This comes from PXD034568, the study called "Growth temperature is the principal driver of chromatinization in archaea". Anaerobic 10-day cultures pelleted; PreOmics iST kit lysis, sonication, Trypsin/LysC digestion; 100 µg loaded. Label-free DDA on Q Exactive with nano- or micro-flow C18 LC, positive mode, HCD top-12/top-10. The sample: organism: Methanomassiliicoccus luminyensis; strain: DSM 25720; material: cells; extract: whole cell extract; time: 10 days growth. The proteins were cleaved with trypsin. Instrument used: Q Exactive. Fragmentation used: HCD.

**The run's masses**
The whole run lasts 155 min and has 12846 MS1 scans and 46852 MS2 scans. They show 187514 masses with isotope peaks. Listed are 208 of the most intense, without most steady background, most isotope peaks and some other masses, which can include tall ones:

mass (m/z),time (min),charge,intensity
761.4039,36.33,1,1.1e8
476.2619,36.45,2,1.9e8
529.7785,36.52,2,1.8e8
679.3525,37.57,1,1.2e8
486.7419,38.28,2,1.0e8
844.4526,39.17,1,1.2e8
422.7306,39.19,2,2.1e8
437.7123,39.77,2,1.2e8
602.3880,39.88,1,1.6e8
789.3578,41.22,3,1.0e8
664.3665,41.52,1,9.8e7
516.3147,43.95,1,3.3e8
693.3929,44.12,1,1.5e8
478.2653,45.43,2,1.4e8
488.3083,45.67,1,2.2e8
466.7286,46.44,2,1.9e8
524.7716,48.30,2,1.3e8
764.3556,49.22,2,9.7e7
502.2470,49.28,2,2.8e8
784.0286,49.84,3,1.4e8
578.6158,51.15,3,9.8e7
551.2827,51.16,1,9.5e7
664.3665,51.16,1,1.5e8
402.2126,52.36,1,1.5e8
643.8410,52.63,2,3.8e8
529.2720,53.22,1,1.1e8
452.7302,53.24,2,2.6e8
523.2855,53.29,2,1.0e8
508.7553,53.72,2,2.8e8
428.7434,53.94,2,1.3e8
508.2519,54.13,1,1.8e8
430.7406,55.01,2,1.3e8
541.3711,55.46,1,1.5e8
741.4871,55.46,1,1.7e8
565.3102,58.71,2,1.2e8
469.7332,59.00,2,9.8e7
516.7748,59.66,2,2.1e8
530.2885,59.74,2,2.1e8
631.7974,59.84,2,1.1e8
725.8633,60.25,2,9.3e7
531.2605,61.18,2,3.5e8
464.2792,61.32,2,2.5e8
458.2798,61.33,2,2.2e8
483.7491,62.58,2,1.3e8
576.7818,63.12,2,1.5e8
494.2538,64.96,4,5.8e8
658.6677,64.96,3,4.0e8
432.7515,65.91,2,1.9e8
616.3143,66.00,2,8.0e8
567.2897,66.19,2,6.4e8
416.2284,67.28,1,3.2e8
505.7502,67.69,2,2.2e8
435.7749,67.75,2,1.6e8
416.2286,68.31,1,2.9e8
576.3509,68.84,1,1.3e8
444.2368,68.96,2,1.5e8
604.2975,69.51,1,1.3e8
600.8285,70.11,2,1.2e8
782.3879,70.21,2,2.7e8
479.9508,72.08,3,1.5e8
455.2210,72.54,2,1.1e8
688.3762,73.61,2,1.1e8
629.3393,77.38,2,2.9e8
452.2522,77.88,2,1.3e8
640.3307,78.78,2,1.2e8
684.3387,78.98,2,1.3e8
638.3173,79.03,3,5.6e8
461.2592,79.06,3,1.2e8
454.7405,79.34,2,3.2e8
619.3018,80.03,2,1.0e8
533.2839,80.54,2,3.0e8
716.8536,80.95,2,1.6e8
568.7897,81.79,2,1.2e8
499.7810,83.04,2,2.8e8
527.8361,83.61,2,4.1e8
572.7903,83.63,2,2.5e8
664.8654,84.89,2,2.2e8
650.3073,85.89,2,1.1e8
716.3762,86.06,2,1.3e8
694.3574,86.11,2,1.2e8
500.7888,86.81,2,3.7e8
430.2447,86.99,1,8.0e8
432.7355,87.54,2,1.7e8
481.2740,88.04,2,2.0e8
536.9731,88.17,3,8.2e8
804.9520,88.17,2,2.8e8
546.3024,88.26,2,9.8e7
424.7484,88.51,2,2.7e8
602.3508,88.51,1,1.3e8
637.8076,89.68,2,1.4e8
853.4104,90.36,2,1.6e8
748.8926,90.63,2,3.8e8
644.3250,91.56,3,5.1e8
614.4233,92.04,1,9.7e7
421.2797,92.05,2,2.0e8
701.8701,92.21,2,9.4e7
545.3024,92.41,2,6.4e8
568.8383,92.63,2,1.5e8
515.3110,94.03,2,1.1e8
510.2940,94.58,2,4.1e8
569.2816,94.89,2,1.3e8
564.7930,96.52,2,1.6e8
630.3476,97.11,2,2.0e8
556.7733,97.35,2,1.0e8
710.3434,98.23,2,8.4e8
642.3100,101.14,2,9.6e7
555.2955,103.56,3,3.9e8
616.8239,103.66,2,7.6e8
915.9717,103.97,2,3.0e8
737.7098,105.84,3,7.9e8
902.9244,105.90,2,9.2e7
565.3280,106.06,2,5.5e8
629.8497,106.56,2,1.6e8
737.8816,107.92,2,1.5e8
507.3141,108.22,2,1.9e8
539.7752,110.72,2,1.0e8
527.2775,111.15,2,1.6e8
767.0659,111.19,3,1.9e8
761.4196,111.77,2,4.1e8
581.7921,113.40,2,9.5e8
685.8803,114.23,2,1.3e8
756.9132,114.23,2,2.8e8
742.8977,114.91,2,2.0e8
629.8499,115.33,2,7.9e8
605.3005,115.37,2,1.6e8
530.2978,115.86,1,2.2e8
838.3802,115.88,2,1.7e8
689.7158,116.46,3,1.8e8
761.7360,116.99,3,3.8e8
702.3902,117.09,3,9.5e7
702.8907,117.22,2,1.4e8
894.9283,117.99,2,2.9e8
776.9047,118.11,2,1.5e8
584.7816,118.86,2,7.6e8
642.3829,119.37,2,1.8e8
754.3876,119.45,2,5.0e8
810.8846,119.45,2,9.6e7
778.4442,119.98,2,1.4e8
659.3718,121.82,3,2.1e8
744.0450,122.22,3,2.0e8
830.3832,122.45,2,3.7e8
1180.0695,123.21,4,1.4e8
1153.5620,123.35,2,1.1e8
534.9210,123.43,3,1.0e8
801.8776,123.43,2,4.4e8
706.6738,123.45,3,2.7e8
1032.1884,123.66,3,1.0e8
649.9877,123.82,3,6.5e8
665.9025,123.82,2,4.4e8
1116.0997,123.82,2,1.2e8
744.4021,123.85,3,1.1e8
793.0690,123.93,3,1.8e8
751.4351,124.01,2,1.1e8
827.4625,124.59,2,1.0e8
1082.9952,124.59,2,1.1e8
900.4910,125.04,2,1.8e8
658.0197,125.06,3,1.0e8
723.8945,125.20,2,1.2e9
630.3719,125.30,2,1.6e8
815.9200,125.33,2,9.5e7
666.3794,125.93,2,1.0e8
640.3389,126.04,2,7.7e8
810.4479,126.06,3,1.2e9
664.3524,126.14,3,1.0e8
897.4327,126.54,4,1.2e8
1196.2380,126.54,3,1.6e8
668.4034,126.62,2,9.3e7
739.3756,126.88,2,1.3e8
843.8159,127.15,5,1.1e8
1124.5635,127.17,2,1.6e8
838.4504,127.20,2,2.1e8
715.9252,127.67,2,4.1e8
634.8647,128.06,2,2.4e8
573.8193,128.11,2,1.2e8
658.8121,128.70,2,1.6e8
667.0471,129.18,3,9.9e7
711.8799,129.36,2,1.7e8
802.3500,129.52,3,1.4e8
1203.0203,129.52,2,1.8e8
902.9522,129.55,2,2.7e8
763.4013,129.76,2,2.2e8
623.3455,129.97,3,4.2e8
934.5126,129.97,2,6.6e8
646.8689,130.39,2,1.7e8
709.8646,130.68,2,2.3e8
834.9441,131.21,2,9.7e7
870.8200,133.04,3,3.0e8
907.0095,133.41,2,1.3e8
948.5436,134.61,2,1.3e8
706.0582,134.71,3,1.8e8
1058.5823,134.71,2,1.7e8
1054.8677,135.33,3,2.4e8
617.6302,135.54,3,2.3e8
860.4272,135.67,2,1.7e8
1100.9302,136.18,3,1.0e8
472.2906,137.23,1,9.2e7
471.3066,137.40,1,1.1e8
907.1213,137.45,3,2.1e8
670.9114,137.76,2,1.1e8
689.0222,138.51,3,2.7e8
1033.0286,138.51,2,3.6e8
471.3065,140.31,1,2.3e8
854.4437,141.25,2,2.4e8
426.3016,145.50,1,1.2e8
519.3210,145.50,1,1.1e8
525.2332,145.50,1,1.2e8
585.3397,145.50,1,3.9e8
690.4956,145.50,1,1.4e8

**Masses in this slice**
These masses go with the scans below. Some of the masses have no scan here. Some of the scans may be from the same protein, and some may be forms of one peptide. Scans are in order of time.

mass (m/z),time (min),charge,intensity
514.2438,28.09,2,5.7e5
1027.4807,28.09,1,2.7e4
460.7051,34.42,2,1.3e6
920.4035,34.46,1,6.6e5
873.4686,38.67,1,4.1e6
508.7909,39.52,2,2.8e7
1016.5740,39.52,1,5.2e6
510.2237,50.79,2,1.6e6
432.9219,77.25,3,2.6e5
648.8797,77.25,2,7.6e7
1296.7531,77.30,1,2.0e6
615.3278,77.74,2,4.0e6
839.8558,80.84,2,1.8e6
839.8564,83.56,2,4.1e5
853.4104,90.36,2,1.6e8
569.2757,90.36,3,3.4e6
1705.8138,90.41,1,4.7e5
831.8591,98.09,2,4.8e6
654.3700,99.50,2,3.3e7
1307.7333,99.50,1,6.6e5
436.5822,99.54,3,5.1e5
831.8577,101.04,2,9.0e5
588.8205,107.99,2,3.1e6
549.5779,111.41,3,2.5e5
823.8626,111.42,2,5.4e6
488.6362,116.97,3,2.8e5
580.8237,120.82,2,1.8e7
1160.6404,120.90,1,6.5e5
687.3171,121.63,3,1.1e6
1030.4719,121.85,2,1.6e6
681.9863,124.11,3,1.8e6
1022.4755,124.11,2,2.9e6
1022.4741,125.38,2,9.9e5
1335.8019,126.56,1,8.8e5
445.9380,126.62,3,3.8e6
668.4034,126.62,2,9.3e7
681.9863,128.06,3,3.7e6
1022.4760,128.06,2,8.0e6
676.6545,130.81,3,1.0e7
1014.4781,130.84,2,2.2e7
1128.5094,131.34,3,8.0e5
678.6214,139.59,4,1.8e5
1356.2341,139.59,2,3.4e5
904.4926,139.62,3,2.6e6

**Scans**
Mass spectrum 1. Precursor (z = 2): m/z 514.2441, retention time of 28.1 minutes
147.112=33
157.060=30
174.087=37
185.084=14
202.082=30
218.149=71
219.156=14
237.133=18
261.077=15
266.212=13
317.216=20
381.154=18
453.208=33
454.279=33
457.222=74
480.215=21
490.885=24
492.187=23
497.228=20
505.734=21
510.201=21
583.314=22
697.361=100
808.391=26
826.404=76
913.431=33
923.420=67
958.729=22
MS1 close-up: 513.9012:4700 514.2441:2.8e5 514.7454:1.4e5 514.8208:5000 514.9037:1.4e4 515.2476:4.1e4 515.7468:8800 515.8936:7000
Peak labels: y(1) = 147.112 | y(2) = 218.149 | y(3) = 317.216 | y(4) = 454.279 | y(5) = 583.314 | y(6) = 697.361 | y(7) = 826.404 | y(8) = 913.431 | y(8)++ = 457.222 | b(2) = 202.082 | y(7)-H2O = 808.391 | a(2) = 174.087 | precursor-NH3++ = 505.734 | internal HV = 237.133 | internal NEH = 381.154
Peptide: NSENEHVAK
Posterior probability: 99%
Not ruled out: none found
Protein: Methyl-viologen-reducing hydrogenase subunit G (MMINT_04830, R9T554, Methanomassiliicoccus intestinalis)

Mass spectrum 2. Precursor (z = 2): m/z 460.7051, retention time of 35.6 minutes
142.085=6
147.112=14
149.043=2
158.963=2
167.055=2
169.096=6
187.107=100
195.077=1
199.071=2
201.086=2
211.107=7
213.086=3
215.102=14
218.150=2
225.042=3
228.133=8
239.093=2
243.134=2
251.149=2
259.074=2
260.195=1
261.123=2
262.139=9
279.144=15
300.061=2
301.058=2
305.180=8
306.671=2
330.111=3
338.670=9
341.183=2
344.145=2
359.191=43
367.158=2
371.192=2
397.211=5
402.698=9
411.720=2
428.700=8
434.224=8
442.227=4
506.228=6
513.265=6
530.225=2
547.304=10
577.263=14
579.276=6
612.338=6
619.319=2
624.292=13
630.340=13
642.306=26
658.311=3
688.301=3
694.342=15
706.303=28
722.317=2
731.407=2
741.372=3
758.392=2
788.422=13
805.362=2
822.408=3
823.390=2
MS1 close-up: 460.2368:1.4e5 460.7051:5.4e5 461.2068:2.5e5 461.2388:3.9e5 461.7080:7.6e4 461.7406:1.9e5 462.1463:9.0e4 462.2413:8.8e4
Peak labels: y(1) = 147.112 | y(2) = 262.139 | y(3) = 359.191 | y(4) = 506.228 | y(5) = 577.263 | y(6) = 706.303 | y(7) = 805.362 | b(2) = 215.102 | b(3) = 344.145 | y(3)-H2O = 341.183 | y(4)-CH4SO = 442.227 | y(5)-CH4SO = 513.265 | y(6)-CH4SO = 642.306 | y(6)-H2O = 688.301 | y(7)-CH4SO = 741.372 | a(2) = 187.107 | internal EA = 201.086 | internal PD = 213.086
Peptide: DVEAM[Oxidation]PDK
Posterior probability: 99%
Not ruled out: none found
Protein: Methyl-viologen-reducing hydrogenase subunit G (MMINT_04830, R9T554, Methanomassiliicoccus intestinalis)

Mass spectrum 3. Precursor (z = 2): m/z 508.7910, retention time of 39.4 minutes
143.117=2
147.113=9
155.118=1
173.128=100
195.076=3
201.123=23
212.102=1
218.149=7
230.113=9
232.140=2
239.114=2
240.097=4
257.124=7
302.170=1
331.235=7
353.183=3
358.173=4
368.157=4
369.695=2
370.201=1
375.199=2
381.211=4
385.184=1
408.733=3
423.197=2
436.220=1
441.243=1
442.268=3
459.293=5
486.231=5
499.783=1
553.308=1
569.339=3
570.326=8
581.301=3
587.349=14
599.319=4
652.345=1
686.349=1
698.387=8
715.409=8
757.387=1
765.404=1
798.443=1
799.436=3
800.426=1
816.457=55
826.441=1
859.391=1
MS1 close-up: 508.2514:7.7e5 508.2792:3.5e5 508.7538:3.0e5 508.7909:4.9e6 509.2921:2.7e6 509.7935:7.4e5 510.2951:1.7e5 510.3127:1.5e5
Peak labels: y(1) = 147.113 | y(2) = 218.149 | y(3) = 331.235 | y(4) = 459.293 | y(5) = 587.349 | y(6) = 715.409 | y(7) = 816.457 | y(7)++ = 408.733 | b(2) = 201.123 | b(3) = 302.170 | b(6) = 686.349 | b(7) = 799.436 | y(4)-NH3 = 442.268 | y(5)-NH3 = 570.326 | y(6)-NH3 = 698.387 | y(7)-H2O = 798.443 | a(2) = 173.128 | precursor-H2O++ = 499.783 | internal TQ-H2O = 212.102 | internal TQ = 230.113 | internal QQ = 257.124 | internal TQQ = 358.173 | internal QQQ = 385.184 | internal QQLA = 441.243 | internal TQQQ = 486.231
Peptide: TVTQQQLAK
Posterior probability: 99%
Not ruled out: none found
Protein: A-type ATP synthase subunit A (atpA, R9T7U9, Methanomassiliicoccus intestinalis)

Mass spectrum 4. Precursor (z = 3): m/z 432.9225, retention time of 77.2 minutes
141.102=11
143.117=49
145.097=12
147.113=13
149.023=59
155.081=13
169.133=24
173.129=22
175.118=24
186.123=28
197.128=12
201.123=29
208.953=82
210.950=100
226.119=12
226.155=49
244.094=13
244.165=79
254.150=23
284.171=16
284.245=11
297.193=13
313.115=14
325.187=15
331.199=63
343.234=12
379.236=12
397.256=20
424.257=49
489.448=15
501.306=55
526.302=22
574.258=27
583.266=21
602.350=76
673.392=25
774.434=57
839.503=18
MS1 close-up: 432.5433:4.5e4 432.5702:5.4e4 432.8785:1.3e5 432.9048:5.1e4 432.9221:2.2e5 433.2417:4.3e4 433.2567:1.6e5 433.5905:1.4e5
Peak labels: y(1) = 147.113 | y(2) = 244.165 | y(3) = 331.199 | y(5) = 501.306 | y(6) = 602.350 | y(7) = 673.392 | y(8) = 774.434 | b(4) = 325.187 | b(5) = 424.257 | y(2)-H2O = 226.155 | a(2) = 143.117 | a(4) = 297.193 | internal GP = 155.081 | internal PV-CO = 169.133 | internal VT-CO = 173.129 | internal PV = 197.128 | internal VT = 201.123 | internal AGP = 226.119 | internal GPV = 254.150
Peptide: VAGPVVTATGISPK
Posterior probability: 99%
Not ruled out: none found
Protein: A-type ATP synthase subunit A (atpA, R9T7U9, Methanomassiliicoccus intestinalis)

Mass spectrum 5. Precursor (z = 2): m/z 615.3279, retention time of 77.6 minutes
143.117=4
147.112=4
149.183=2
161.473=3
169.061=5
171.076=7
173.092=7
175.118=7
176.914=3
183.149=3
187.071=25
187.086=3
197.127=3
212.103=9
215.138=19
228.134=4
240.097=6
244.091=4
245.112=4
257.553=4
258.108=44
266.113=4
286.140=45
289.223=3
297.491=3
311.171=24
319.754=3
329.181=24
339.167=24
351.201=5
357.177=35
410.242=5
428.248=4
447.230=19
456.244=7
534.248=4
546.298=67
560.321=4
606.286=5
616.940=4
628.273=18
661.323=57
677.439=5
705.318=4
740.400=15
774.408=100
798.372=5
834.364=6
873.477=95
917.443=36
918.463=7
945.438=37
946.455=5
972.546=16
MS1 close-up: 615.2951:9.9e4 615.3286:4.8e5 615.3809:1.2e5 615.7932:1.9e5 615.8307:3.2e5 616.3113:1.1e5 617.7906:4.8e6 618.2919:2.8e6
Peak labels: y(1) = 175.118 | y(4) = 447.230 | y(5) = 546.298 | y(6) = 661.323 | y(7) = 774.408 | y(8) = 873.477 | y(9) = 972.546 | b(2) = 187.071 | b(3) = 258.108 | b(4) = 357.177 | b(5) = 456.244 | b(2)-H2O = 169.061 | b(3)-H2O = 240.097 | b(4)-H2O = 339.167 | a(4) = 329.181 | a(5) = 428.248 | internal GAV = 228.134
Peptide: EGAVVIDVGTNR
Posterior probability: 99%
Not ruled out: none found
Protein: Bifunctional protein FolD (folD, R9TBV0, Methanomassiliicoccus intestinalis)

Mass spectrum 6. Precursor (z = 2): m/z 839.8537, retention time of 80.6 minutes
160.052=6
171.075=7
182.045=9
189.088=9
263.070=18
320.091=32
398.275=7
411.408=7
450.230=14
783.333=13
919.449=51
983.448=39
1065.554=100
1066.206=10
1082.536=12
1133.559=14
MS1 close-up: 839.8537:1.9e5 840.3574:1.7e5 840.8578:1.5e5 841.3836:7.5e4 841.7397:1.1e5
Peak labels: y(4) = 450.230 | y(7) = 783.333 | y(9) = 983.448 | b(2) = 263.070 | b(3) = 320.091 | y(9)-CH4SO = 919.449
Peptide: DM[Oxidation]GYNVSLM[Oxidation]ADSTSR
Posterior probability: 90%
Not ruled out: none found
Protein: A-type ATP synthase subunit A (atpA, R9T7U9, Methanomassiliicoccus intestinalis)

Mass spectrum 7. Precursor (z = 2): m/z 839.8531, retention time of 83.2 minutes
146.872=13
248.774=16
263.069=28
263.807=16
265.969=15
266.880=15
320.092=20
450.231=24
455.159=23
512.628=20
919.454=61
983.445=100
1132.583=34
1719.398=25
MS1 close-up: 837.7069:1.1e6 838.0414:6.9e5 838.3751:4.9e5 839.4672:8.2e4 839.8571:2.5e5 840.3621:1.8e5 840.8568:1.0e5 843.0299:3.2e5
Same precursor as scan 6, but 3 min later. The peaks in common include scan 6's b(2), b(3), y(4) and y(9).
Peak labels: y(4) = 450.231 | y(9) = 983.445 | b(2) = 263.069 | b(3) = 320.092 | y(9)-CH4SO = 919.454
Peptide: DM[Oxidation]GYNVSLM[Oxidation]ADSTSR
Posterior probability: 90%
Not ruled out: none found
Protein: A-type ATP synthase subunit A (atpA, R9T7U9, Methanomassiliicoccus intestinalis)

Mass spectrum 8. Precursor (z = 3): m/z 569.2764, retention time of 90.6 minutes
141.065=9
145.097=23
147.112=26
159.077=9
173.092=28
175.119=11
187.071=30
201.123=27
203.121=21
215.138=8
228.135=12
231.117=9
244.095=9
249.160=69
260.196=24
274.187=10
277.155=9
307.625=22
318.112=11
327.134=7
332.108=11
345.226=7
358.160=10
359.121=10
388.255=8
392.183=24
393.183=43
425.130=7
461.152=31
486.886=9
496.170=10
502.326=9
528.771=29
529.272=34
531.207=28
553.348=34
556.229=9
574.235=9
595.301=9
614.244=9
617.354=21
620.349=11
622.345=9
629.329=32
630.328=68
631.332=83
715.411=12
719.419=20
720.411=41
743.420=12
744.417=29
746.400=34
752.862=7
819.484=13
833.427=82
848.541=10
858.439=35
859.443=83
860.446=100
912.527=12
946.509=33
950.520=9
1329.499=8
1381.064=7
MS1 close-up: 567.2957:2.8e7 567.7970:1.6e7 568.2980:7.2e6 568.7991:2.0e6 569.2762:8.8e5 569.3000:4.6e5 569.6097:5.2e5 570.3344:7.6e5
Peak labels: y(1) = 147.112 | y(2) = 260.196 | y(4) = 502.326 | y(5) = 617.354 | y(6) = 746.400 | y(7) = 833.427 | y(8) = 946.509 | b(2) = 173.092 | b(5) = 531.207 | y(9)-NH3++ = 529.272 | b(6)-H2O = 614.244 | a(2) = 145.097 | internal SED = 332.108 | internal DEI = 358.160 | internal DNE = 359.121 | internal SEDE = 461.152
Peptide: TADNETQLSEDEILK
Posterior probability: 99%
Not ruled out: none found
Protein: Methyl-viologen-reducing hydrogenase subunit G (MMINT_04830, R9T554, Methanomassiliicoccus intestinalis)

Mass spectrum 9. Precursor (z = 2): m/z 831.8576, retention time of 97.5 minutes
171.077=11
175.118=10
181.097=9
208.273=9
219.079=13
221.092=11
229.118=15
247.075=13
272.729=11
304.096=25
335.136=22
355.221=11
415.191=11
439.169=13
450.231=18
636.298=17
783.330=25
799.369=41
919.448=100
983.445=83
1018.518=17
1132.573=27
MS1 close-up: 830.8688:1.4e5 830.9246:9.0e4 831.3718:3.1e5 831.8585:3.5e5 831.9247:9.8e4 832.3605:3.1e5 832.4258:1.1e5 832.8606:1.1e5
Relative to scan 7, this peptide measures about 15.99 Da lighter. Shared peaks include scan 7's y(4) and y(9). Shifted by that mass: that scan's b(2) to 247.075, b(3) to 304.096.
Peak labels: y(1) = 175.118 | y(4) = 450.231 | y(6) = 636.298 | y(7) = 783.330 | y(9) = 983.445 | b(2) = 247.075 | b(3) = 304.096 | y(9)-CH4SO = 919.448 | y(10)-CH4SO = 1018.518 | a(2) = 219.079 | internal GYN = 335.136
Peptide: DMGYNVSLM[Oxidation]ADSTSR
Posterior probability: 99%
Not ruled out: none found
Protein: A-type ATP synthase subunit A (atpA, R9T7U9, Methanomassiliicoccus intestinalis)

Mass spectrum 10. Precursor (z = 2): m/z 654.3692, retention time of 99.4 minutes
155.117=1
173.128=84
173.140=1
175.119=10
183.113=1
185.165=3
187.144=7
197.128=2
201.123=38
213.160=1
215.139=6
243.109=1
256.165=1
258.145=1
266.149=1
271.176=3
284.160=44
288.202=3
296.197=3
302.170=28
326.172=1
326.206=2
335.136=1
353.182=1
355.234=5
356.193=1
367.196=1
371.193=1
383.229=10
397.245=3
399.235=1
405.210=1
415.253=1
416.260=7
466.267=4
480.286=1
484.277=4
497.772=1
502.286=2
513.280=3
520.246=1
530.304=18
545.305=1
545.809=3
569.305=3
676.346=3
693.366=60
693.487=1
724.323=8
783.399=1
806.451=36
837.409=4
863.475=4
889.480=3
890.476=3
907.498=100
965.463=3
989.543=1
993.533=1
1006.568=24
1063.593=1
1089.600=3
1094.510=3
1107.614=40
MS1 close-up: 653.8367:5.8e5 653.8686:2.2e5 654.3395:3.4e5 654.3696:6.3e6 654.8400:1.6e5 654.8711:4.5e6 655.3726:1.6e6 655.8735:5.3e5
Peak labels: y(1) = 175.119 | y(2) = 288.202 | y(4) = 416.260 | y(5) = 530.304 | y(6) = 693.366 | y(7) = 806.451 | y(8) = 907.498 | y(9) = 1006.568 | y(10) = 1107.614 | b(2) = 201.123 | b(3) = 302.170 | b(5) = 502.286 | y(2)-NH3 = 271.176 | y(4)-NH3 = 399.235 | y(5)-NH3 = 513.280 | y(6)-NH3 = 676.346 | y(8)-H2O = 889.480 | y(8)-NH3 = 890.476 | y(9)-NH3 = 989.543 | y(10)-H2O = 1089.600 | y(10)-H2O++ = 545.305 | b(2)-H2O = 183.113 | b(3)-H2O = 284.160 | b(4)-H2O = 383.229 | b(5)-H2O = 484.277 | a(2) = 173.128 | internal IT-CO = 187.144 | internal IT-H2O = 197.128 | internal IT = 215.139 | internal NGA = 243.109 | internal YNG = 335.136 | internal NGAI = 356.193 | internal ITVT = 415.253
Peptide: SITVTLYNGAIR
Posterior probability: 99%
Not ruled out: none found
Protein: Methyl-viologen-reducing hydrogenase subunit G (MMINT_04830, R9T554, Methanomassiliicoccus intestinalis)

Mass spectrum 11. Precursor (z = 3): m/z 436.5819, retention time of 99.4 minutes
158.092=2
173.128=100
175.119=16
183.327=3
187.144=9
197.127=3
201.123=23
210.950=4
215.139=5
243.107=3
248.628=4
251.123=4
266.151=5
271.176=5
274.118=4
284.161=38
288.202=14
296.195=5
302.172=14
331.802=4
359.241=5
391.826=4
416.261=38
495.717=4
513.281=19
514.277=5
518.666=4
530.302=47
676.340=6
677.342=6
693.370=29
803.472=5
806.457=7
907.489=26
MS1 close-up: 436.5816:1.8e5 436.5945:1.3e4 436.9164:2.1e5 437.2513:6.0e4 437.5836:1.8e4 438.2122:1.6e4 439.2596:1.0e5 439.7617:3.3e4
The same neutral mass as scan 10, at another charge and at about the same time. The peaks in common include that scan's b(3), y(1), y(2), y(4), y(5), y(6), y(7) and y(8).
Peak labels: y(1) = 175.119 | y(2) = 288.202 | y(3) = 359.241 | y(4) = 416.261 | y(5) = 530.302 | y(6) = 693.370 | y(7) = 806.457 | y(8) = 907.489 | b(2) = 201.123 | b(3) = 302.172 | y(1)-NH3 = 158.092 | y(2)-NH3 = 271.176 | y(5)-NH3 = 513.281 | y(6)-NH3 = 676.340 | b(3)-H2O = 284.161 | a(2) = 173.128 | internal IT-CO = 187.144 | internal IT-H2O = 197.127 | internal IT = 215.139 | internal NGA = 243.107
Peptide: SITVTLYNGAIR
Posterior probability: 99%
Not ruled out: none found
Protein: Methyl-viologen-reducing hydrogenase subunit G (MMINT_04830, R9T554, Methanomassiliicoccus intestinalis)

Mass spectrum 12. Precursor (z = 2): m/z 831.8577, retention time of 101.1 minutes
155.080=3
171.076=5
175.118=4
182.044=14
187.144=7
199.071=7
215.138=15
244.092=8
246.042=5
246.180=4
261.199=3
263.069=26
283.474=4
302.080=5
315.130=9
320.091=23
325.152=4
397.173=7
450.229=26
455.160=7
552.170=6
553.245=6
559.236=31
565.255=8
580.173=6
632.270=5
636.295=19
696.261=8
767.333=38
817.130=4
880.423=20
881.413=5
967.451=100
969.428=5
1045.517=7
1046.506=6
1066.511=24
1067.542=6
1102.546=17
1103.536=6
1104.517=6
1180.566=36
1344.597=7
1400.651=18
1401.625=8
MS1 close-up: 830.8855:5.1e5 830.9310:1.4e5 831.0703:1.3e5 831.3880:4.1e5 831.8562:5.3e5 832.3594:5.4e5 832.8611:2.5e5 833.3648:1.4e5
Same precursor as scan 9, but 4 min later. A modification may sit on another residue here, which would move the fragments between the two sites. The peaks in common include scan 9's y(1), y(4) and y(6).
Peak labels: y(1) = 175.118 | y(4) = 450.229 | y(5) = 565.255 | y(6) = 636.295 | y(7) = 767.333 | y(8) = 880.423 | y(9) = 967.451 | y(10) = 1066.511 | y(11) = 1180.566 | y(13) = 1400.651 | b(2) = 263.069 | b(3) = 320.091 | b(6) = 696.261 | b(2)-CH4SO = 199.071 | b(3)-H2O = 302.080 | b(5)-NH3 = 580.173 | b(6)-CH4SO = 632.270
Peptide: DM[Oxidation]GYNVSLMADSTSR
Posterior probability: 99%
Not ruled out: none found
Protein: A-type ATP synthase subunit A (atpA, R9T7U9, Methanomassiliicoccus intestinalis)

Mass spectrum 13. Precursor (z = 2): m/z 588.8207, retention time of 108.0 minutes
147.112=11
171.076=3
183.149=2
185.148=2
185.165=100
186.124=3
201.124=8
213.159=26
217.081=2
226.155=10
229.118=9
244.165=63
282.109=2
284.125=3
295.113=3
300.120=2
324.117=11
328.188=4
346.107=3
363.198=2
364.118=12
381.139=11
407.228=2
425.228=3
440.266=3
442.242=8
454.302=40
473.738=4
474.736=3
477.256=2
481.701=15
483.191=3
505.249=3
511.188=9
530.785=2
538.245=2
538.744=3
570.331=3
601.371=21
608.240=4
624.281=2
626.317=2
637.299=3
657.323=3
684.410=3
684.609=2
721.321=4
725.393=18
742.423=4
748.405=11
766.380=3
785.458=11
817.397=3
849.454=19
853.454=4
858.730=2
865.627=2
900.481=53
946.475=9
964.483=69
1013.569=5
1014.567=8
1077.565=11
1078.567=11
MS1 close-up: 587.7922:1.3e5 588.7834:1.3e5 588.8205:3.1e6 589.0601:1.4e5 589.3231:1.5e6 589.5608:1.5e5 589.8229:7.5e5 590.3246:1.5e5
Peak labels: y(1) = 147.112 | y(2) = 244.165 | y(4) = 454.302 | y(5) = 601.371 | y(6) = 748.405 | y(7) = 849.454 | y(7)++ = 425.228 | y(8) = 964.483 | y(9) = 1077.565 | b(2) = 213.159 | b(3) = 328.188 | y(2)-H2O = 226.155 | y(6)-CH4SO = 684.410 | y(7)-CH4SO = 785.458 | y(8)-CH4SO = 900.481 | y(8)-H2O = 946.475 | y(8)-H2O++ = 473.738 | y(9)-CH4SO = 1013.569 | a(2) = 185.165 | internal LD-CO = 201.124 | internal DT = 217.081 | internal LD = 229.118 | internal M[Oxidation]F = 295.113 | internal DTM[Oxidation]-H2O = 346.107 | internal DTM[Oxidation] = 364.118 | internal M[Oxidation]FPL = 505.249 | internal DTM[Oxidation]F = 511.188 | y(9) M+1 = 1078.567
Peptide: VLDTM[Oxidation]FPLPK
Posterior probability: 99%
Not ruled out: none found
Protein: A-type ATP synthase subunit A (atpA, R9T7U9, Methanomassiliicoccus intestinalis)

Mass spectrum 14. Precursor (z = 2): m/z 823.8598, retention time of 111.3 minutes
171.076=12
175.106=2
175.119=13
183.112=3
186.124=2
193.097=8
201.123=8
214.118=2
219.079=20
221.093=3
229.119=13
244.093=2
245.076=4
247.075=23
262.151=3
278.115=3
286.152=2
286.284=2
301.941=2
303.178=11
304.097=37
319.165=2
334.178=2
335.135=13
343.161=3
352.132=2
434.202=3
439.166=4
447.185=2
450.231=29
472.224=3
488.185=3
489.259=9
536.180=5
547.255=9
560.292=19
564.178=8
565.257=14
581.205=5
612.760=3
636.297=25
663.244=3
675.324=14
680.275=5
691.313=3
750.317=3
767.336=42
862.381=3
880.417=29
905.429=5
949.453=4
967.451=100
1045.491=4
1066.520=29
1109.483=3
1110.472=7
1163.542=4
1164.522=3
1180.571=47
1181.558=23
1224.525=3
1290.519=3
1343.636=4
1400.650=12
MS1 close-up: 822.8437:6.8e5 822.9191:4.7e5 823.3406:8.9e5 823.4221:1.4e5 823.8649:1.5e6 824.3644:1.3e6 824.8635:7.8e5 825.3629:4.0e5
Compared with scan 9, this peptide measures about 16.00 Da lighter. The peaks in common include scan 9's b(2), b(3), y(1), y(4) and y(6). Moved by the same mass: that scan's y(7) to 767.336, y(9) to 967.451.
Peak labels: y(1) = 175.119 | y(2) = 262.151 | y(4) = 450.231 | y(5) = 565.257 | y(6) = 636.297 | y(7) = 767.336 | y(8) = 880.417 | y(9) = 967.451 | y(10) = 1066.520 | y(11) = 1180.571 | y(12) = 1343.636 | y(13) = 1400.650 | b(2) = 247.075 | b(3) = 304.097 | b(5) = 581.205 | b(6) = 680.275 | y(7)-NH3 = 750.317 | y(11)-NH3 = 1163.542 | b(5)-NH3 = 564.178 | b(6)-NH3 = 663.244 | b(8)-H2O = 862.381 | a(2) = 219.079 | internal SL-H2O = 183.112 | internal NV-CO = 186.124 | internal GY-CO = 193.097 | internal SL = 201.123 | internal NV = 214.118 | internal GY = 221.093 | internal YN = 278.115 | internal GYN = 335.135 | internal MGY = 352.132 | internal GYNV = 434.202
Peptide: DMGYNVSLMADSTSR
Posterior probability: 99%
Not ruled out: none found
Protein: A-type ATP synthase subunit A (atpA, R9T7U9, Methanomassiliicoccus intestinalis)

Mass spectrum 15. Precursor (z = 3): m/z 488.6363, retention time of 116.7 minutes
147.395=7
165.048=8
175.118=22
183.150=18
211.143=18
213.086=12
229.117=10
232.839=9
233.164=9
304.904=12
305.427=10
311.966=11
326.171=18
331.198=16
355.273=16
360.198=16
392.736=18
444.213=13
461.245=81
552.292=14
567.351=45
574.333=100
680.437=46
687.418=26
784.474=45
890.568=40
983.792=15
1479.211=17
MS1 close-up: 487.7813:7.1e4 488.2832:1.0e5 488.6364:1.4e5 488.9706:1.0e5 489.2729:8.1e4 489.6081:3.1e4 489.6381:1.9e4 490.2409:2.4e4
Peak labels: y(1) = 175.118 | y(3) = 360.198 | y(4) = 461.245 | y(5) = 574.333 | y(6) = 687.418 | y(7) = 784.474 | y(7)++ = 392.736 | b(3) = 355.273 | b(5) = 567.351 | b(6) = 680.437 | b(8) = 890.568 | y(4)-NH3 = 444.213 | internal LP-CO = 183.150 | internal LP = 211.143 | internal PD = 213.086 | internal DI = 229.117 | internal LPD = 326.171
Peptide: KLLPDIPLITGQR
Posterior probability: 99%
Not ruled out: none found
Protein: A-type ATP synthase subunit A (atpA, R9T7U9, Methanomassiliicoccus intestinalis)

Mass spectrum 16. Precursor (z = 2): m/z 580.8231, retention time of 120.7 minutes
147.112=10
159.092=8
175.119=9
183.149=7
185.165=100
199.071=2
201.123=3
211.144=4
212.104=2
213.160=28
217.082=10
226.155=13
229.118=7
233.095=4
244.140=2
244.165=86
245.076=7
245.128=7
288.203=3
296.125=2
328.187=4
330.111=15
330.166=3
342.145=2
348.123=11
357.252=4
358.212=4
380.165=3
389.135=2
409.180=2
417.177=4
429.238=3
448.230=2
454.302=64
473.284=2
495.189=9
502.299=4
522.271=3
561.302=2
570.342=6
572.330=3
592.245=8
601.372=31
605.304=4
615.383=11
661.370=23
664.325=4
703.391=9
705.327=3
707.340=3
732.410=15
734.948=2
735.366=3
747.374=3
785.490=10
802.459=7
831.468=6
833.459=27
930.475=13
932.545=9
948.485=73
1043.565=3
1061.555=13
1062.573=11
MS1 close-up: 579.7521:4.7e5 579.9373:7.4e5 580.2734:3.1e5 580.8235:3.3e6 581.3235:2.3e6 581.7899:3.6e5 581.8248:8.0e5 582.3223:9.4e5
Against scan 13, this peptide measures about 16.00 Da lighter. Shared peaks include scan 13's b(2), b(3), y(1), y(2), y(4) and y(5). Moved by the same mass: that scan's y(6) to 732.410, y(7) to 833.459, y(8) to 948.485.
Peak labels: y(1) = 147.112 | y(2) = 244.165 | y(3) = 357.252 | y(4) = 454.302 | y(5) = 601.372 | y(6) = 732.410 | y(7) = 833.459 | y(8) = 948.485 | b(2) = 213.160 | b(3) = 328.187 | b(4) = 429.238 | b(6) = 707.340 | y(2)-H2O = 226.155 | y(8)-H2O = 930.475 | y(9)-H2O = 1043.565 | a(2) = 185.165 | internal PL-CO = 183.149 | internal DT-H2O = 199.071 | internal LD-CO = 201.123 | internal PL = 211.144 | internal DT = 217.082 | internal LD = 229.118 | internal TM = 233.095 | internal FP = 245.128 | internal DTM-H2O = 330.111 | internal LDT = 330.166 | internal DTM = 348.123 | internal FPL = 358.212 | internal TMF = 380.165 | internal DTMF = 495.189
Peptide: VLDTMFPLPK
Posterior probability: 99%
Not ruled out: none found
Protein: A-type ATP synthase subunit A (atpA, R9T7U9, Methanomassiliicoccus intestinalis)

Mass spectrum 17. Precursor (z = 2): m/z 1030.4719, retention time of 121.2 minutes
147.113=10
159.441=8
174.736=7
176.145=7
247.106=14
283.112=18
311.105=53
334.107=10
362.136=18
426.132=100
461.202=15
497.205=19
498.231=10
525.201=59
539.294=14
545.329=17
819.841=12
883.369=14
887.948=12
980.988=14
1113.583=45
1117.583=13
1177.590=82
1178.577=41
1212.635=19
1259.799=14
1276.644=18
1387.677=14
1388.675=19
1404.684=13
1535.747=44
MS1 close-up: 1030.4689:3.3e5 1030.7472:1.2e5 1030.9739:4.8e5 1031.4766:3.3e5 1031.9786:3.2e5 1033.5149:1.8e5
Peak labels: y(1) = 147.113 | y(5) = 545.329 | y(12) = 1276.644 | y(14) = 1535.747 | b(2) = 311.105 | b(3) = 426.132 | b(4) = 525.201 | b(7) = 883.369 | y(11)-CH4SO = 1113.583 | y(13)-NH3 = 1387.677 | b(2)-CH4SO = 247.106 | b(3)-CH4SO = 362.136 | b(4)-CH4SO = 461.202 | a(2) = 283.112 | a(4) = 497.205 | internal M[Oxidation]GE = 334.107 | y(13)-NH3 M+1 = 1388.675
Peptide: M[Oxidation]YDVMQVGEEGLM[Oxidation]GEVIK
Posterior probability: 90%
Not ruled out: none found
Protein: A-type ATP synthase subunit A (atpA, R9T7U9, Methanomassiliicoccus intestinalis)

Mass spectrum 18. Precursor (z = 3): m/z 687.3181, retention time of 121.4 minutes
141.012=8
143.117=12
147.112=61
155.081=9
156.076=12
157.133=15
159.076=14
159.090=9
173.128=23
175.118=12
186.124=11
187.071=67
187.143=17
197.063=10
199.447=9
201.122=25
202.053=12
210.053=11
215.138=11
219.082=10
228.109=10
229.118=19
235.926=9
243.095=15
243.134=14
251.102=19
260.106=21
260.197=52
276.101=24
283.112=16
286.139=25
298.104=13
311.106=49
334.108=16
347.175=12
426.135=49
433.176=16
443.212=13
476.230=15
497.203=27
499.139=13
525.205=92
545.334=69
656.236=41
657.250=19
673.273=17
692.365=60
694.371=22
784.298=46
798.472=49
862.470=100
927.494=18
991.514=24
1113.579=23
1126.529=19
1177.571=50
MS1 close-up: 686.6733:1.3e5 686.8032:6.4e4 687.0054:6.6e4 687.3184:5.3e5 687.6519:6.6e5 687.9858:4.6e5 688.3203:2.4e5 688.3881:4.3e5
The same neutral mass as scan 17, at another charge and at about the same time. Shared peaks include that scan's b(2), b(3), b(4), y(1) and y(5).
Peak labels: y(1) = 147.112 | y(2) = 260.197 | y(5) = 545.334 | y(6) = 692.365 | y(8) = 862.470 | y(9) = 991.514 | y(11) = 1177.571 | b(2) = 311.106 | b(3) = 426.135 | b(4) = 525.205 | b(5) = 656.236 | b(6) = 784.298 | y(8)-CH4SO = 798.472 | y(11)-CH4SO = 1113.579 | a(2) = 283.112 | a(4) = 497.203 | internal GE-CO = 159.076 | internal GE = 187.071 | internal EV-CO = 201.122 | internal EV = 229.118 | internal MQ = 260.106 | internal VGE = 286.139 | internal M[Oxidation]GE = 334.108 | internal M[Oxidation]GEV = 433.176
Peptide: M[Oxidation]YDVMQVGEEGLM[Oxidation]GEVIK
Posterior probability: 99%
Not ruled out: none found
Protein: A-type ATP synthase subunit A (atpA, R9T7U9, Methanomassiliicoccus intestinalis)

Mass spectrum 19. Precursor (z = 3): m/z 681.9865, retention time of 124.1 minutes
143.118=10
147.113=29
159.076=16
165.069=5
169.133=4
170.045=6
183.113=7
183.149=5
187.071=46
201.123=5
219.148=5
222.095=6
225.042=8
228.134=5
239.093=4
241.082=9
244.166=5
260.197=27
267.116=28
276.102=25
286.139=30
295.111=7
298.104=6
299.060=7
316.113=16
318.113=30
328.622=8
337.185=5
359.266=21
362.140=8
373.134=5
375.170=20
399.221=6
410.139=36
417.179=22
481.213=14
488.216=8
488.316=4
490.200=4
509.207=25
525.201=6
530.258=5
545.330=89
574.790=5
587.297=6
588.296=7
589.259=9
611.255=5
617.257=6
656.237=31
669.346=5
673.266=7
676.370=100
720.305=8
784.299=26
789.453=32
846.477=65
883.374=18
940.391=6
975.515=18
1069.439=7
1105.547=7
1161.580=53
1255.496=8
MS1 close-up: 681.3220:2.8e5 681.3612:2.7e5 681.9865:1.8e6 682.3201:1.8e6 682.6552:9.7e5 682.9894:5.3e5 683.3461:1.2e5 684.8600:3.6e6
Relative to scan 17, this peptide measures about 15.99 Da lighter. Recurring here: scan 17's b(7), y(1) and y(5). Moved by the same mass: that scan's b(2) to 295.111, b(3) to 410.139, b(4) to 509.207.
Peak labels: y(1) = 147.113 | y(2) = 260.197 | y(3) = 359.266 | y(5) = 545.330 | y(6) = 676.370 | y(7) = 789.453 | y(8) = 846.477 | y(9) = 975.515 | y(11) = 1161.580 | b(2) = 295.111 | b(3) = 410.139 | b(4) = 509.207 | b(5) = 656.237 | b(6) = 784.299 | b(7) = 883.374 | b(8) = 940.391 | b(9) = 1069.439 | b(11) = 1255.496 | b(6)-CH4SO = 720.305 | a(2) = 267.116 | a(4) = 481.213 | internal GE-CO = 159.076 | internal GE = 187.071 | internal QV = 228.134 | internal M[Oxidation]Q = 276.102 | internal VGE = 286.139 | internal GEE-H2O = 298.104 | internal GEE = 316.113 | internal MGE = 318.113 | internal DVM[Oxidation] = 362.140 | internal GEEG = 373.134 | internal VM[Oxidation]Q = 375.170 | internal GEVI = 399.221 | internal MGEV = 417.179 | internal DVM[Oxidation]Q = 490.200 | internal YDVM[Oxidation] = 525.201
Peptide: MYDVM[Oxidation]QVGEEGLMGEVIK
Posterior probability: 99%
Not ruled out: none found
Protein: A-type ATP synthase subunit A (atpA, R9T7U9, Methanomassiliicoccus intestinalis)

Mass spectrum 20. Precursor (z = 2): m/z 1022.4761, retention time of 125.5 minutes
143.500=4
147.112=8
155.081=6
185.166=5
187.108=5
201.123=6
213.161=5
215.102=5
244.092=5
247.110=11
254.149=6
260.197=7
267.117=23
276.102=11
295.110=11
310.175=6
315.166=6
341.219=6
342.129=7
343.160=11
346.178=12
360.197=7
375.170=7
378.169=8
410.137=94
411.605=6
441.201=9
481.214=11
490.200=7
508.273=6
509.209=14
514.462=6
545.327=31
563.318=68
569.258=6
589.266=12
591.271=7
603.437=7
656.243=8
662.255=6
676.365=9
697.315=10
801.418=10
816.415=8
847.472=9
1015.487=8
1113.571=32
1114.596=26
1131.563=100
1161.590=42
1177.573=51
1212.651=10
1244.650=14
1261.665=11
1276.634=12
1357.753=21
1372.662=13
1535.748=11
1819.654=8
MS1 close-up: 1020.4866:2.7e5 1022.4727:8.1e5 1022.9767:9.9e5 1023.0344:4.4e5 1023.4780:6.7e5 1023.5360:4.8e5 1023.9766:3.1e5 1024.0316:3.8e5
Same neutral mass as scan 19, at another charge. Shared peaks include scan 19's b(3), b(4), b(5), y(1), y(2), y(5), y(6) and y(11).
Peak labels: y(1) = 147.112 | y(2) = 260.197 | y(5) = 545.327 | y(6) = 676.365 | y(11) = 1161.590 | y(14) = 1535.748 | b(2) = 295.110 | b(3) = 410.137 | b(4) = 509.209 | b(5) = 656.243 | a(2) = 267.117 | a(4) = 481.214 | internal VM[Oxidation]Q = 375.170 | internal YDV = 378.169
Peptide: MYDVM[Oxidation]QVGEEGLMGEVIK
Posterior probability: 50%
Not ruled out: MYDVMQVGEEGLM[Oxidation]GEVIK (50%)
Positional isomers that this scan does not fully resolve.
Protein: A-type ATP synthase subunit A (atpA, R9T7U9, Methanomassiliicoccus intestinalis)

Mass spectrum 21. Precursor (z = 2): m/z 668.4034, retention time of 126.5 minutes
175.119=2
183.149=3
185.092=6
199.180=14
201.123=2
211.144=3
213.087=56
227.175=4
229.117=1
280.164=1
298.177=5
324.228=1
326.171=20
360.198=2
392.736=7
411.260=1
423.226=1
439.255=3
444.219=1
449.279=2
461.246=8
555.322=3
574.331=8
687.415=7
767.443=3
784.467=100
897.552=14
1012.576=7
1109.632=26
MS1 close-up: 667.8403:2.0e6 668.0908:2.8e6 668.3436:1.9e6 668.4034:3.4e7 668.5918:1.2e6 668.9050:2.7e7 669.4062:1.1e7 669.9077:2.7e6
Relative to scan 15, this peptide measures about 128.09 Da lighter. Shared peaks include scan 15's y(1), y(3), y(4), y(5), y(6), y(7) and y(7)++. Shifted by that mass: scan 15's b(3) to 227.175 (b(2) here), b(5) to 439.255 (b(4) here).
Peak labels: y(1) = 175.119 | y(3) = 360.198 | y(4) = 461.246 | y(5) = 574.331 | y(6) = 687.415 | y(7) = 784.467 | y(7)++ = 392.736 | y(8) = 897.552 | y(8)++ = 449.279 | y(9) = 1012.576 | y(10) = 1109.632 | y(10)++ = 555.322 | b(2) = 227.175 | b(3) = 324.228 | b(4) = 439.255 | y(4)-NH3 = 444.219 | y(7)-NH3 = 767.443 | a(2) = 199.180 | a(4) = 411.260 | internal LP-CO = 183.149 | internal PD-CO = 185.092 | internal DI-CO = 201.123 | internal LP = 211.144 | internal PD = 213.087 | internal DI = 229.117 | internal LPD = 326.171 | internal PDIP = 423.226
Peptide: LLPDIPLITGQR
Posterior probability: 99%
Not ruled out: none found
Protein: A-type ATP synthase subunit A (atpA, R9T7U9, Methanomassiliicoccus intestinalis)

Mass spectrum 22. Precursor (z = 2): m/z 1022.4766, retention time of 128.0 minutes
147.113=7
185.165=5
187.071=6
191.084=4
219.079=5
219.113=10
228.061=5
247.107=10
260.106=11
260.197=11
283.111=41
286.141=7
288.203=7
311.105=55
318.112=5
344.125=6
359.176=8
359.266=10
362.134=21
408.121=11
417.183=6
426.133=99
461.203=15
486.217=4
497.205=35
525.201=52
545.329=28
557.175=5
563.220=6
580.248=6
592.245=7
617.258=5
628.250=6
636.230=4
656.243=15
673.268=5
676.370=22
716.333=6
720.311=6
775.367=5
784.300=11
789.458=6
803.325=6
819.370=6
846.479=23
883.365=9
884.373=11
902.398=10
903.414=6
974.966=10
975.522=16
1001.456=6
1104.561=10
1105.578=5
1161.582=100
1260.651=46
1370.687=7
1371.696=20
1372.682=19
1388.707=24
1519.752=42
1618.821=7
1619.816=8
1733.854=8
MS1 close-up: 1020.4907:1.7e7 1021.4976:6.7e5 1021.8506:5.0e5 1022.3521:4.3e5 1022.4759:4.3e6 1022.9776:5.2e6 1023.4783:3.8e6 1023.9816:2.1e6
The same neutral mass as scan 19, at another charge, but 4 min later. A modification may sit on another residue here, which would move the fragments between the two sites. The peaks in common include that scan's y(2), y(3), y(5), y(6), y(7), y(8), y(9) and y(11).
Peak labels: y(1) = 147.113 | y(2) = 260.197 | y(3) = 359.266 | y(5) = 545.329 | y(6) = 676.370 | y(7) = 789.458 | y(8) = 846.479 | y(9) = 975.522 | y(10) = 1104.561 | y(11) = 1161.582 | y(12) = 1260.651 | y(13) = 1388.707 | y(14) = 1519.752 | y(15) = 1618.821 | y(16) = 1733.854 | b(2) = 311.105 | b(3) = 426.133 | b(4) = 525.201 | b(5) = 656.243 | b(6) = 784.300 | b(7) = 883.365 | y(13)-H2O = 1370.687 | b(2)-CH4SO = 247.107 | b(3)-CH4SO = 362.134 | b(3)-H2O = 408.121 | b(4)-CH4SO = 461.203 | b(5)-CH4SO = 592.245 | b(7)-CH4SO = 819.370 | a(2) = 283.111 | a(4) = 497.205 | a(5) = 628.250 | internal GE = 187.071 | internal MQ = 260.106 | internal VGE = 286.141 | internal MGE = 318.112 | internal VMQ = 359.176 | internal MGEV = 417.183 | y(15) M+1 = 1619.816
Peptide: M[Oxidation]YDVMQVGEEGLMGEVIK
Posterior probability: 99%
Not ruled out: none found
Protein: A-type ATP synthase subunit A (atpA, R9T7U9, Methanomassiliicoccus intestinalis)

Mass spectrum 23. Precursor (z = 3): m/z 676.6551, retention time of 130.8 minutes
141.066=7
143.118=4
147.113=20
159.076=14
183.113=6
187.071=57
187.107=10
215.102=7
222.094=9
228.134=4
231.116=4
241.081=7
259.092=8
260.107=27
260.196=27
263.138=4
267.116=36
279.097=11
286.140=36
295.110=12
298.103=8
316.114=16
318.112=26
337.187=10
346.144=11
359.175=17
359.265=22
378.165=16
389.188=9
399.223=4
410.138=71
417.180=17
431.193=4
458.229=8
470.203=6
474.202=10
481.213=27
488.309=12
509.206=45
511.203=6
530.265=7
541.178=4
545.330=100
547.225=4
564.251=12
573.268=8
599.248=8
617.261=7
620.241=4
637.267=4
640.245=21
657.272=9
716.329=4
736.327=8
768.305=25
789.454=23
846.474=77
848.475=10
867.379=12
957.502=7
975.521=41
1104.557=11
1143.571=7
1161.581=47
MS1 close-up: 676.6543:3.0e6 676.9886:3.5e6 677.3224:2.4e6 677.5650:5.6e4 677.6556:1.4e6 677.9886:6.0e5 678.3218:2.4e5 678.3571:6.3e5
Relative to scan 19, this peptide measures about 15.99 Da lighter. Shared peaks include that scan's y(1), y(2), y(3), y(5), y(7), y(8), y(9) and y(11). Moved by the same mass: scan 19's b(5) to 640.245, b(6) to 768.305, b(7) to 867.379.
Peak labels: y(1) = 147.113 | y(2) = 260.196 | y(3) = 359.265 | y(4) = 488.309 | y(5) = 545.330 | y(7) = 789.454 | y(8) = 846.474 | y(9) = 975.521 | y(10) = 1104.557 | y(11) = 1161.581 | b(2) = 295.110 | b(3) = 410.138 | b(4) = 509.206 | b(5) = 640.245 | b(6) = 768.305 | b(7) = 867.379 | y(9)-H2O = 957.502 | y(11)-H2O = 1143.571 | a(2) = 267.116 | a(4) = 481.213 | internal GE-CO = 159.076 | internal GE = 187.071 | internal DV-CO = 187.107 | internal DV = 215.102 | internal QV = 228.134 | internal VM = 231.116 | internal EE-H2O = 241.081 | internal EE = 259.092 | internal MQ = 260.107 | internal YD = 279.097 | internal VGE = 286.140 | internal GEE-H2O = 298.103 | internal GEE = 316.114 | internal MGE = 318.112 | internal DVM = 346.144 | internal VMQ = 359.175 | internal YDV = 378.165 | internal GEVI = 399.223 | internal MGEV = 417.180 | internal EGLM = 431.193 | internal DVMQ = 474.202
Peptide: MYDVMQVGEEGLMGEVIK
Posterior probability: 99%
Not ruled out: none found
Protein: A-type ATP synthase subunit A (atpA, R9T7U9, Methanomassiliicoccus intestinalis)

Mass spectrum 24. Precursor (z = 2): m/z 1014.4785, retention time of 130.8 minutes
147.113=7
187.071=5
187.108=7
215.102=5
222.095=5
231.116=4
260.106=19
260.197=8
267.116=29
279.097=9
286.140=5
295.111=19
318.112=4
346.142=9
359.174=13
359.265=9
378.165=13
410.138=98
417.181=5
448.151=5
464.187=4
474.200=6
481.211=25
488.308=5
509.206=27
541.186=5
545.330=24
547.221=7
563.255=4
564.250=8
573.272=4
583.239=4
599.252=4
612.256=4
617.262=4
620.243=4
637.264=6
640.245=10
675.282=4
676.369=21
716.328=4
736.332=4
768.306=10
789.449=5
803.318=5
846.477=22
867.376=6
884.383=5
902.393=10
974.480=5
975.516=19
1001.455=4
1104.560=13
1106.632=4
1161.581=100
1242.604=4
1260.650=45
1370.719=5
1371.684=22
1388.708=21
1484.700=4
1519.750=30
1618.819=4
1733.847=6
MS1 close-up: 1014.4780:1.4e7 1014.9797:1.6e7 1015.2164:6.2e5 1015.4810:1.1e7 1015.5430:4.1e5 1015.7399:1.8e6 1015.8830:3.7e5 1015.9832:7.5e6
Same neutral mass as scan 23, in a different charge state and at about the same time. Recurring here: scan 23's y(3), y(4), y(5), y(7), y(8), y(9), y(10) and y(11).
Peak labels: y(1) = 147.113 | y(2) = 260.197 | y(3) = 359.265 | y(4) = 488.308 | y(5) = 545.330 | y(6) = 676.369 | y(7) = 789.449 | y(8) = 846.477 | y(9) = 975.516 | y(10) = 1104.560 | y(11) = 1161.581 | y(12) = 1260.650 | y(13) = 1388.708 | y(14) = 1519.750 | y(15) = 1618.819 | y(16) = 1733.847 | b(2) = 295.111 | b(3) = 410.138 | b(4) = 509.206 | b(5) = 640.245 | b(6) = 768.306 | b(7) = 867.376 | y(13)-NH3 = 1371.684 | a(2) = 267.116 | a(4) = 481.211 | a(5) = 612.256 | internal GE = 187.071 | internal DV-CO = 187.108 | internal DV = 215.102 | internal VM = 231.116 | internal MQ = 260.106 | internal YD = 279.097 | internal VGE = 286.140 | internal MGE = 318.112 | internal DVM = 346.142 | internal VMQ = 359.174 | internal YDV = 378.165 | internal MGEV = 417.181 | internal DVMQ = 474.200
Peptide: MYDVMQVGEEGLMGEVIK
Posterior probability: 99%
Not ruled out: none found
Protein: A-type ATP synthase subunit A (atpA, R9T7U9, Methanomassiliicoccus intestinalis)

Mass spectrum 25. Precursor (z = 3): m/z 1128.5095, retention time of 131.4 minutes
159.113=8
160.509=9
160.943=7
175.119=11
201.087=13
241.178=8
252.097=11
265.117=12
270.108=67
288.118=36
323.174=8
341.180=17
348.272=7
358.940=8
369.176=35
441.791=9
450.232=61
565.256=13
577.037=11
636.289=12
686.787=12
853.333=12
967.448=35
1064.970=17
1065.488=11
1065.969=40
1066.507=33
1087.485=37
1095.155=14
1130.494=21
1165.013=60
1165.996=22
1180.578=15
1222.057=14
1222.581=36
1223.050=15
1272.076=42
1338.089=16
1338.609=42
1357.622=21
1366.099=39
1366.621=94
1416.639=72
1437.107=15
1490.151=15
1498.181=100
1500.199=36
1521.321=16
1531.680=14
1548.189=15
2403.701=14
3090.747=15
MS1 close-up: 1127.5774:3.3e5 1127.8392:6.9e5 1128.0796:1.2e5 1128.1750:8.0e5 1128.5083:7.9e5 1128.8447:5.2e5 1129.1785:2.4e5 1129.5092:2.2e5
Peak labels: y(1) = 175.119 | y(4) = 450.232 | y(5) = 565.256 | y(6) = 636.289 | y(9) = 967.448 | y(10) = 1066.507 | y(11) = 1180.578 | y(18)++ = 1064.970 | y(20)++ = 1165.013 | y(22)++ = 1272.076 | y(24)++ = 1366.099 | y(26)++ = 1498.181 | b(2) = 201.087 | b(3) = 288.118 | b(13) = 1416.639 | b(3)-H2O = 270.108 | b(4)-H2O = 369.176 | internal YT = 265.117
Peptide: EASVYTGMTIAEYFRDM[Oxidation]GYNVSLMADSTSR at M+2
Posterior probability: 98%
Not ruled out: none found
Protein: A-type ATP synthase subunit A (atpA, R9T7U9, Methanomassiliicoccus intestinalis)

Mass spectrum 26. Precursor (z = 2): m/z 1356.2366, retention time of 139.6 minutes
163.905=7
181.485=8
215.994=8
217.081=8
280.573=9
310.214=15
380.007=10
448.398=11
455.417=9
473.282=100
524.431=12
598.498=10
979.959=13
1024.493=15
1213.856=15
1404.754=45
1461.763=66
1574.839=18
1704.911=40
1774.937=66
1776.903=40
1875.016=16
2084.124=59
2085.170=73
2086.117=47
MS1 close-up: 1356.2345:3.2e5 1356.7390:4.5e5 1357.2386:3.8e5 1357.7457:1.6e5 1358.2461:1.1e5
Peak labels: y(4) = 473.282 | y(9) = 1024.493 | y(14) = 1461.763 | y(15) = 1574.839 | y(17) = 1774.937 | y(20) = 2084.124 | b(14) = 1404.754 | internal DT = 217.081
Peptide: VIDTAQPLVAELGPGLLSSVYDGIQR
Posterior probability: 90%
Not ruled out: none found
Protein: A-type ATP synthase subunit A (atpA, R9T7U9, Methanomassiliicoccus intestinalis)

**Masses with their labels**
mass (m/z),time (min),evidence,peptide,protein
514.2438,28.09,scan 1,NSENEHVAK,Methyl-viologen-reducing hydrogenase subunit G (R9T554)
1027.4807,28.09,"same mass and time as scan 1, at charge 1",NSENEHVAK,Methyl-viologen-reducing hydrogenase subunit G (R9T554)
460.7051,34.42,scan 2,DVEAM[Oxidation]PDK,Methyl-viologen-reducing hydrogenase subunit G (R9T554)
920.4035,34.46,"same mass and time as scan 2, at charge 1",DVEAM[Oxidation]PDK,Methyl-viologen-reducing hydrogenase subunit G (R9T554)
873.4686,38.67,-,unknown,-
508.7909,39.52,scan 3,TVTQQQLAK,atpA
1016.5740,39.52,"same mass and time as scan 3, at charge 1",TVTQQQLAK,atpA
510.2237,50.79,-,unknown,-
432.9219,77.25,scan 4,VAGPVVTATGISPK,atpA
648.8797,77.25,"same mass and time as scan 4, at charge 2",VAGPVVTATGISPK,atpA
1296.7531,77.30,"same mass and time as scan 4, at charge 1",VAGPVVTATGISPK,atpA
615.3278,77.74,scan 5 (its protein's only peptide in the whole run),EGAVVIDVGTNR,folD (rests on one peptide)
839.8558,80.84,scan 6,DM[Oxidation]GYNVSLM[Oxidation]ADSTSR,atpA
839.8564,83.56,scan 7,DM[Oxidation]GYNVSLM[Oxidation]ADSTSR,atpA
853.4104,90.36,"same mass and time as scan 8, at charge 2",TADNETQLSEDEILK,Methyl-viologen-reducing hydrogenase subunit G (R9T554)
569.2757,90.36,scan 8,TADNETQLSEDEILK,Methyl-viologen-reducing hydrogenase subunit G (R9T554)
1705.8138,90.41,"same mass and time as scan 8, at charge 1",TADNETQLSEDEILK,Methyl-viologen-reducing hydrogenase subunit G (R9T554)
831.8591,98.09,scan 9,DMGYNVSLM[Oxidation]ADSTSR,atpA
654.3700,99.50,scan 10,SITVTLYNGAIR,Methyl-viologen-reducing hydrogenase subunit G (R9T554)
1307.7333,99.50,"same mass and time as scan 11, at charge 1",SITVTLYNGAIR,Methyl-viologen-reducing hydrogenase subunit G (R9T554)
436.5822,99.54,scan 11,SITVTLYNGAIR,Methyl-viologen-reducing hydrogenase subunit G (R9T554)
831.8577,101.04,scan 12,DM[Oxidation]GYNVSLMADSTSR,atpA
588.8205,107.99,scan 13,VLDTM[Oxidation]FPLPK,atpA
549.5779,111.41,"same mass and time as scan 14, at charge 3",DMGYNVSLMADSTSR,atpA
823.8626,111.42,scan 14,DMGYNVSLMADSTSR,atpA
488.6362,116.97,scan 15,KLLPDIPLITGQR,atpA
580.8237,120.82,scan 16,VLDTMFPLPK,atpA
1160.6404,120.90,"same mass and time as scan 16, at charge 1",VLDTMFPLPK,atpA
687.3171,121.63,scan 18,M[Oxidation]YDVMQVGEEGLM[Oxidation]GEVIK,atpA
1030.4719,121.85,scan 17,M[Oxidation]YDVMQVGEEGLM[Oxidation]GEVIK,atpA
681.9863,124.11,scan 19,MYDVM[Oxidation]QVGEEGLMGEVIK,atpA
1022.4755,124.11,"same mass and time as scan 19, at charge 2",MYDVM[Oxidation]QVGEEGLMGEVIK,atpA
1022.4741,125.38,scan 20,MYDVM[Oxidation]QVGEEGLMGEVIK (site uncertain),atpA
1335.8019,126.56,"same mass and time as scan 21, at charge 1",LLPDIPLITGQR,atpA
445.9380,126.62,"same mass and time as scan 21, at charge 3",LLPDIPLITGQR,atpA
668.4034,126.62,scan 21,LLPDIPLITGQR,atpA
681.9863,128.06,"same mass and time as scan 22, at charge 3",M[Oxidation]YDVMQVGEEGLMGEVIK,atpA
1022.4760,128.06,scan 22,M[Oxidation]YDVMQVGEEGLMGEVIK,atpA
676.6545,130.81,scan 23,MYDVMQVGEEGLMGEVIK,atpA
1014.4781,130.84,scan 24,MYDVMQVGEEGLMGEVIK,atpA
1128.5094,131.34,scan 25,EASVYTGMTIAEYFRDM[Oxidation]GYNVSLMADSTSR at M+2,atpA
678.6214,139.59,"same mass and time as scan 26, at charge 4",VIDTAQPLVAELGPGLLSSVYDGIQR,atpA
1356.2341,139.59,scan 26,VIDTAQPLVAELGPGLLSSVYDGIQR,atpA
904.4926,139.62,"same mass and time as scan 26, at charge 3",VIDTAQPLVAELGPGLLSSVYDGIQR,atpA

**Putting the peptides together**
- Scans 1, 2, 8, 10 and 11: 4 peptides of Methyl-viologen-reducing hydrogenase subunit G (MMINT_04830, R9T554, Methanomassiliicoccus intestinalis). These scans cover residues 50-78 and 287-301 of its 336 residues.
- Scans 3, 4, 6, 7, 9, 12, 13, 14, 15, 16, 17, 18, 19, 20, 21, 22, 23, 24, 25 and 26: 9 peptides of A-type ATP synthase subunit A (atpA, R9T7U9, Methanomassiliicoccus intestinalis). These scans cover residues 12-43, 66-91, 198-220, 235-243 and 300-329 of its 579 residues.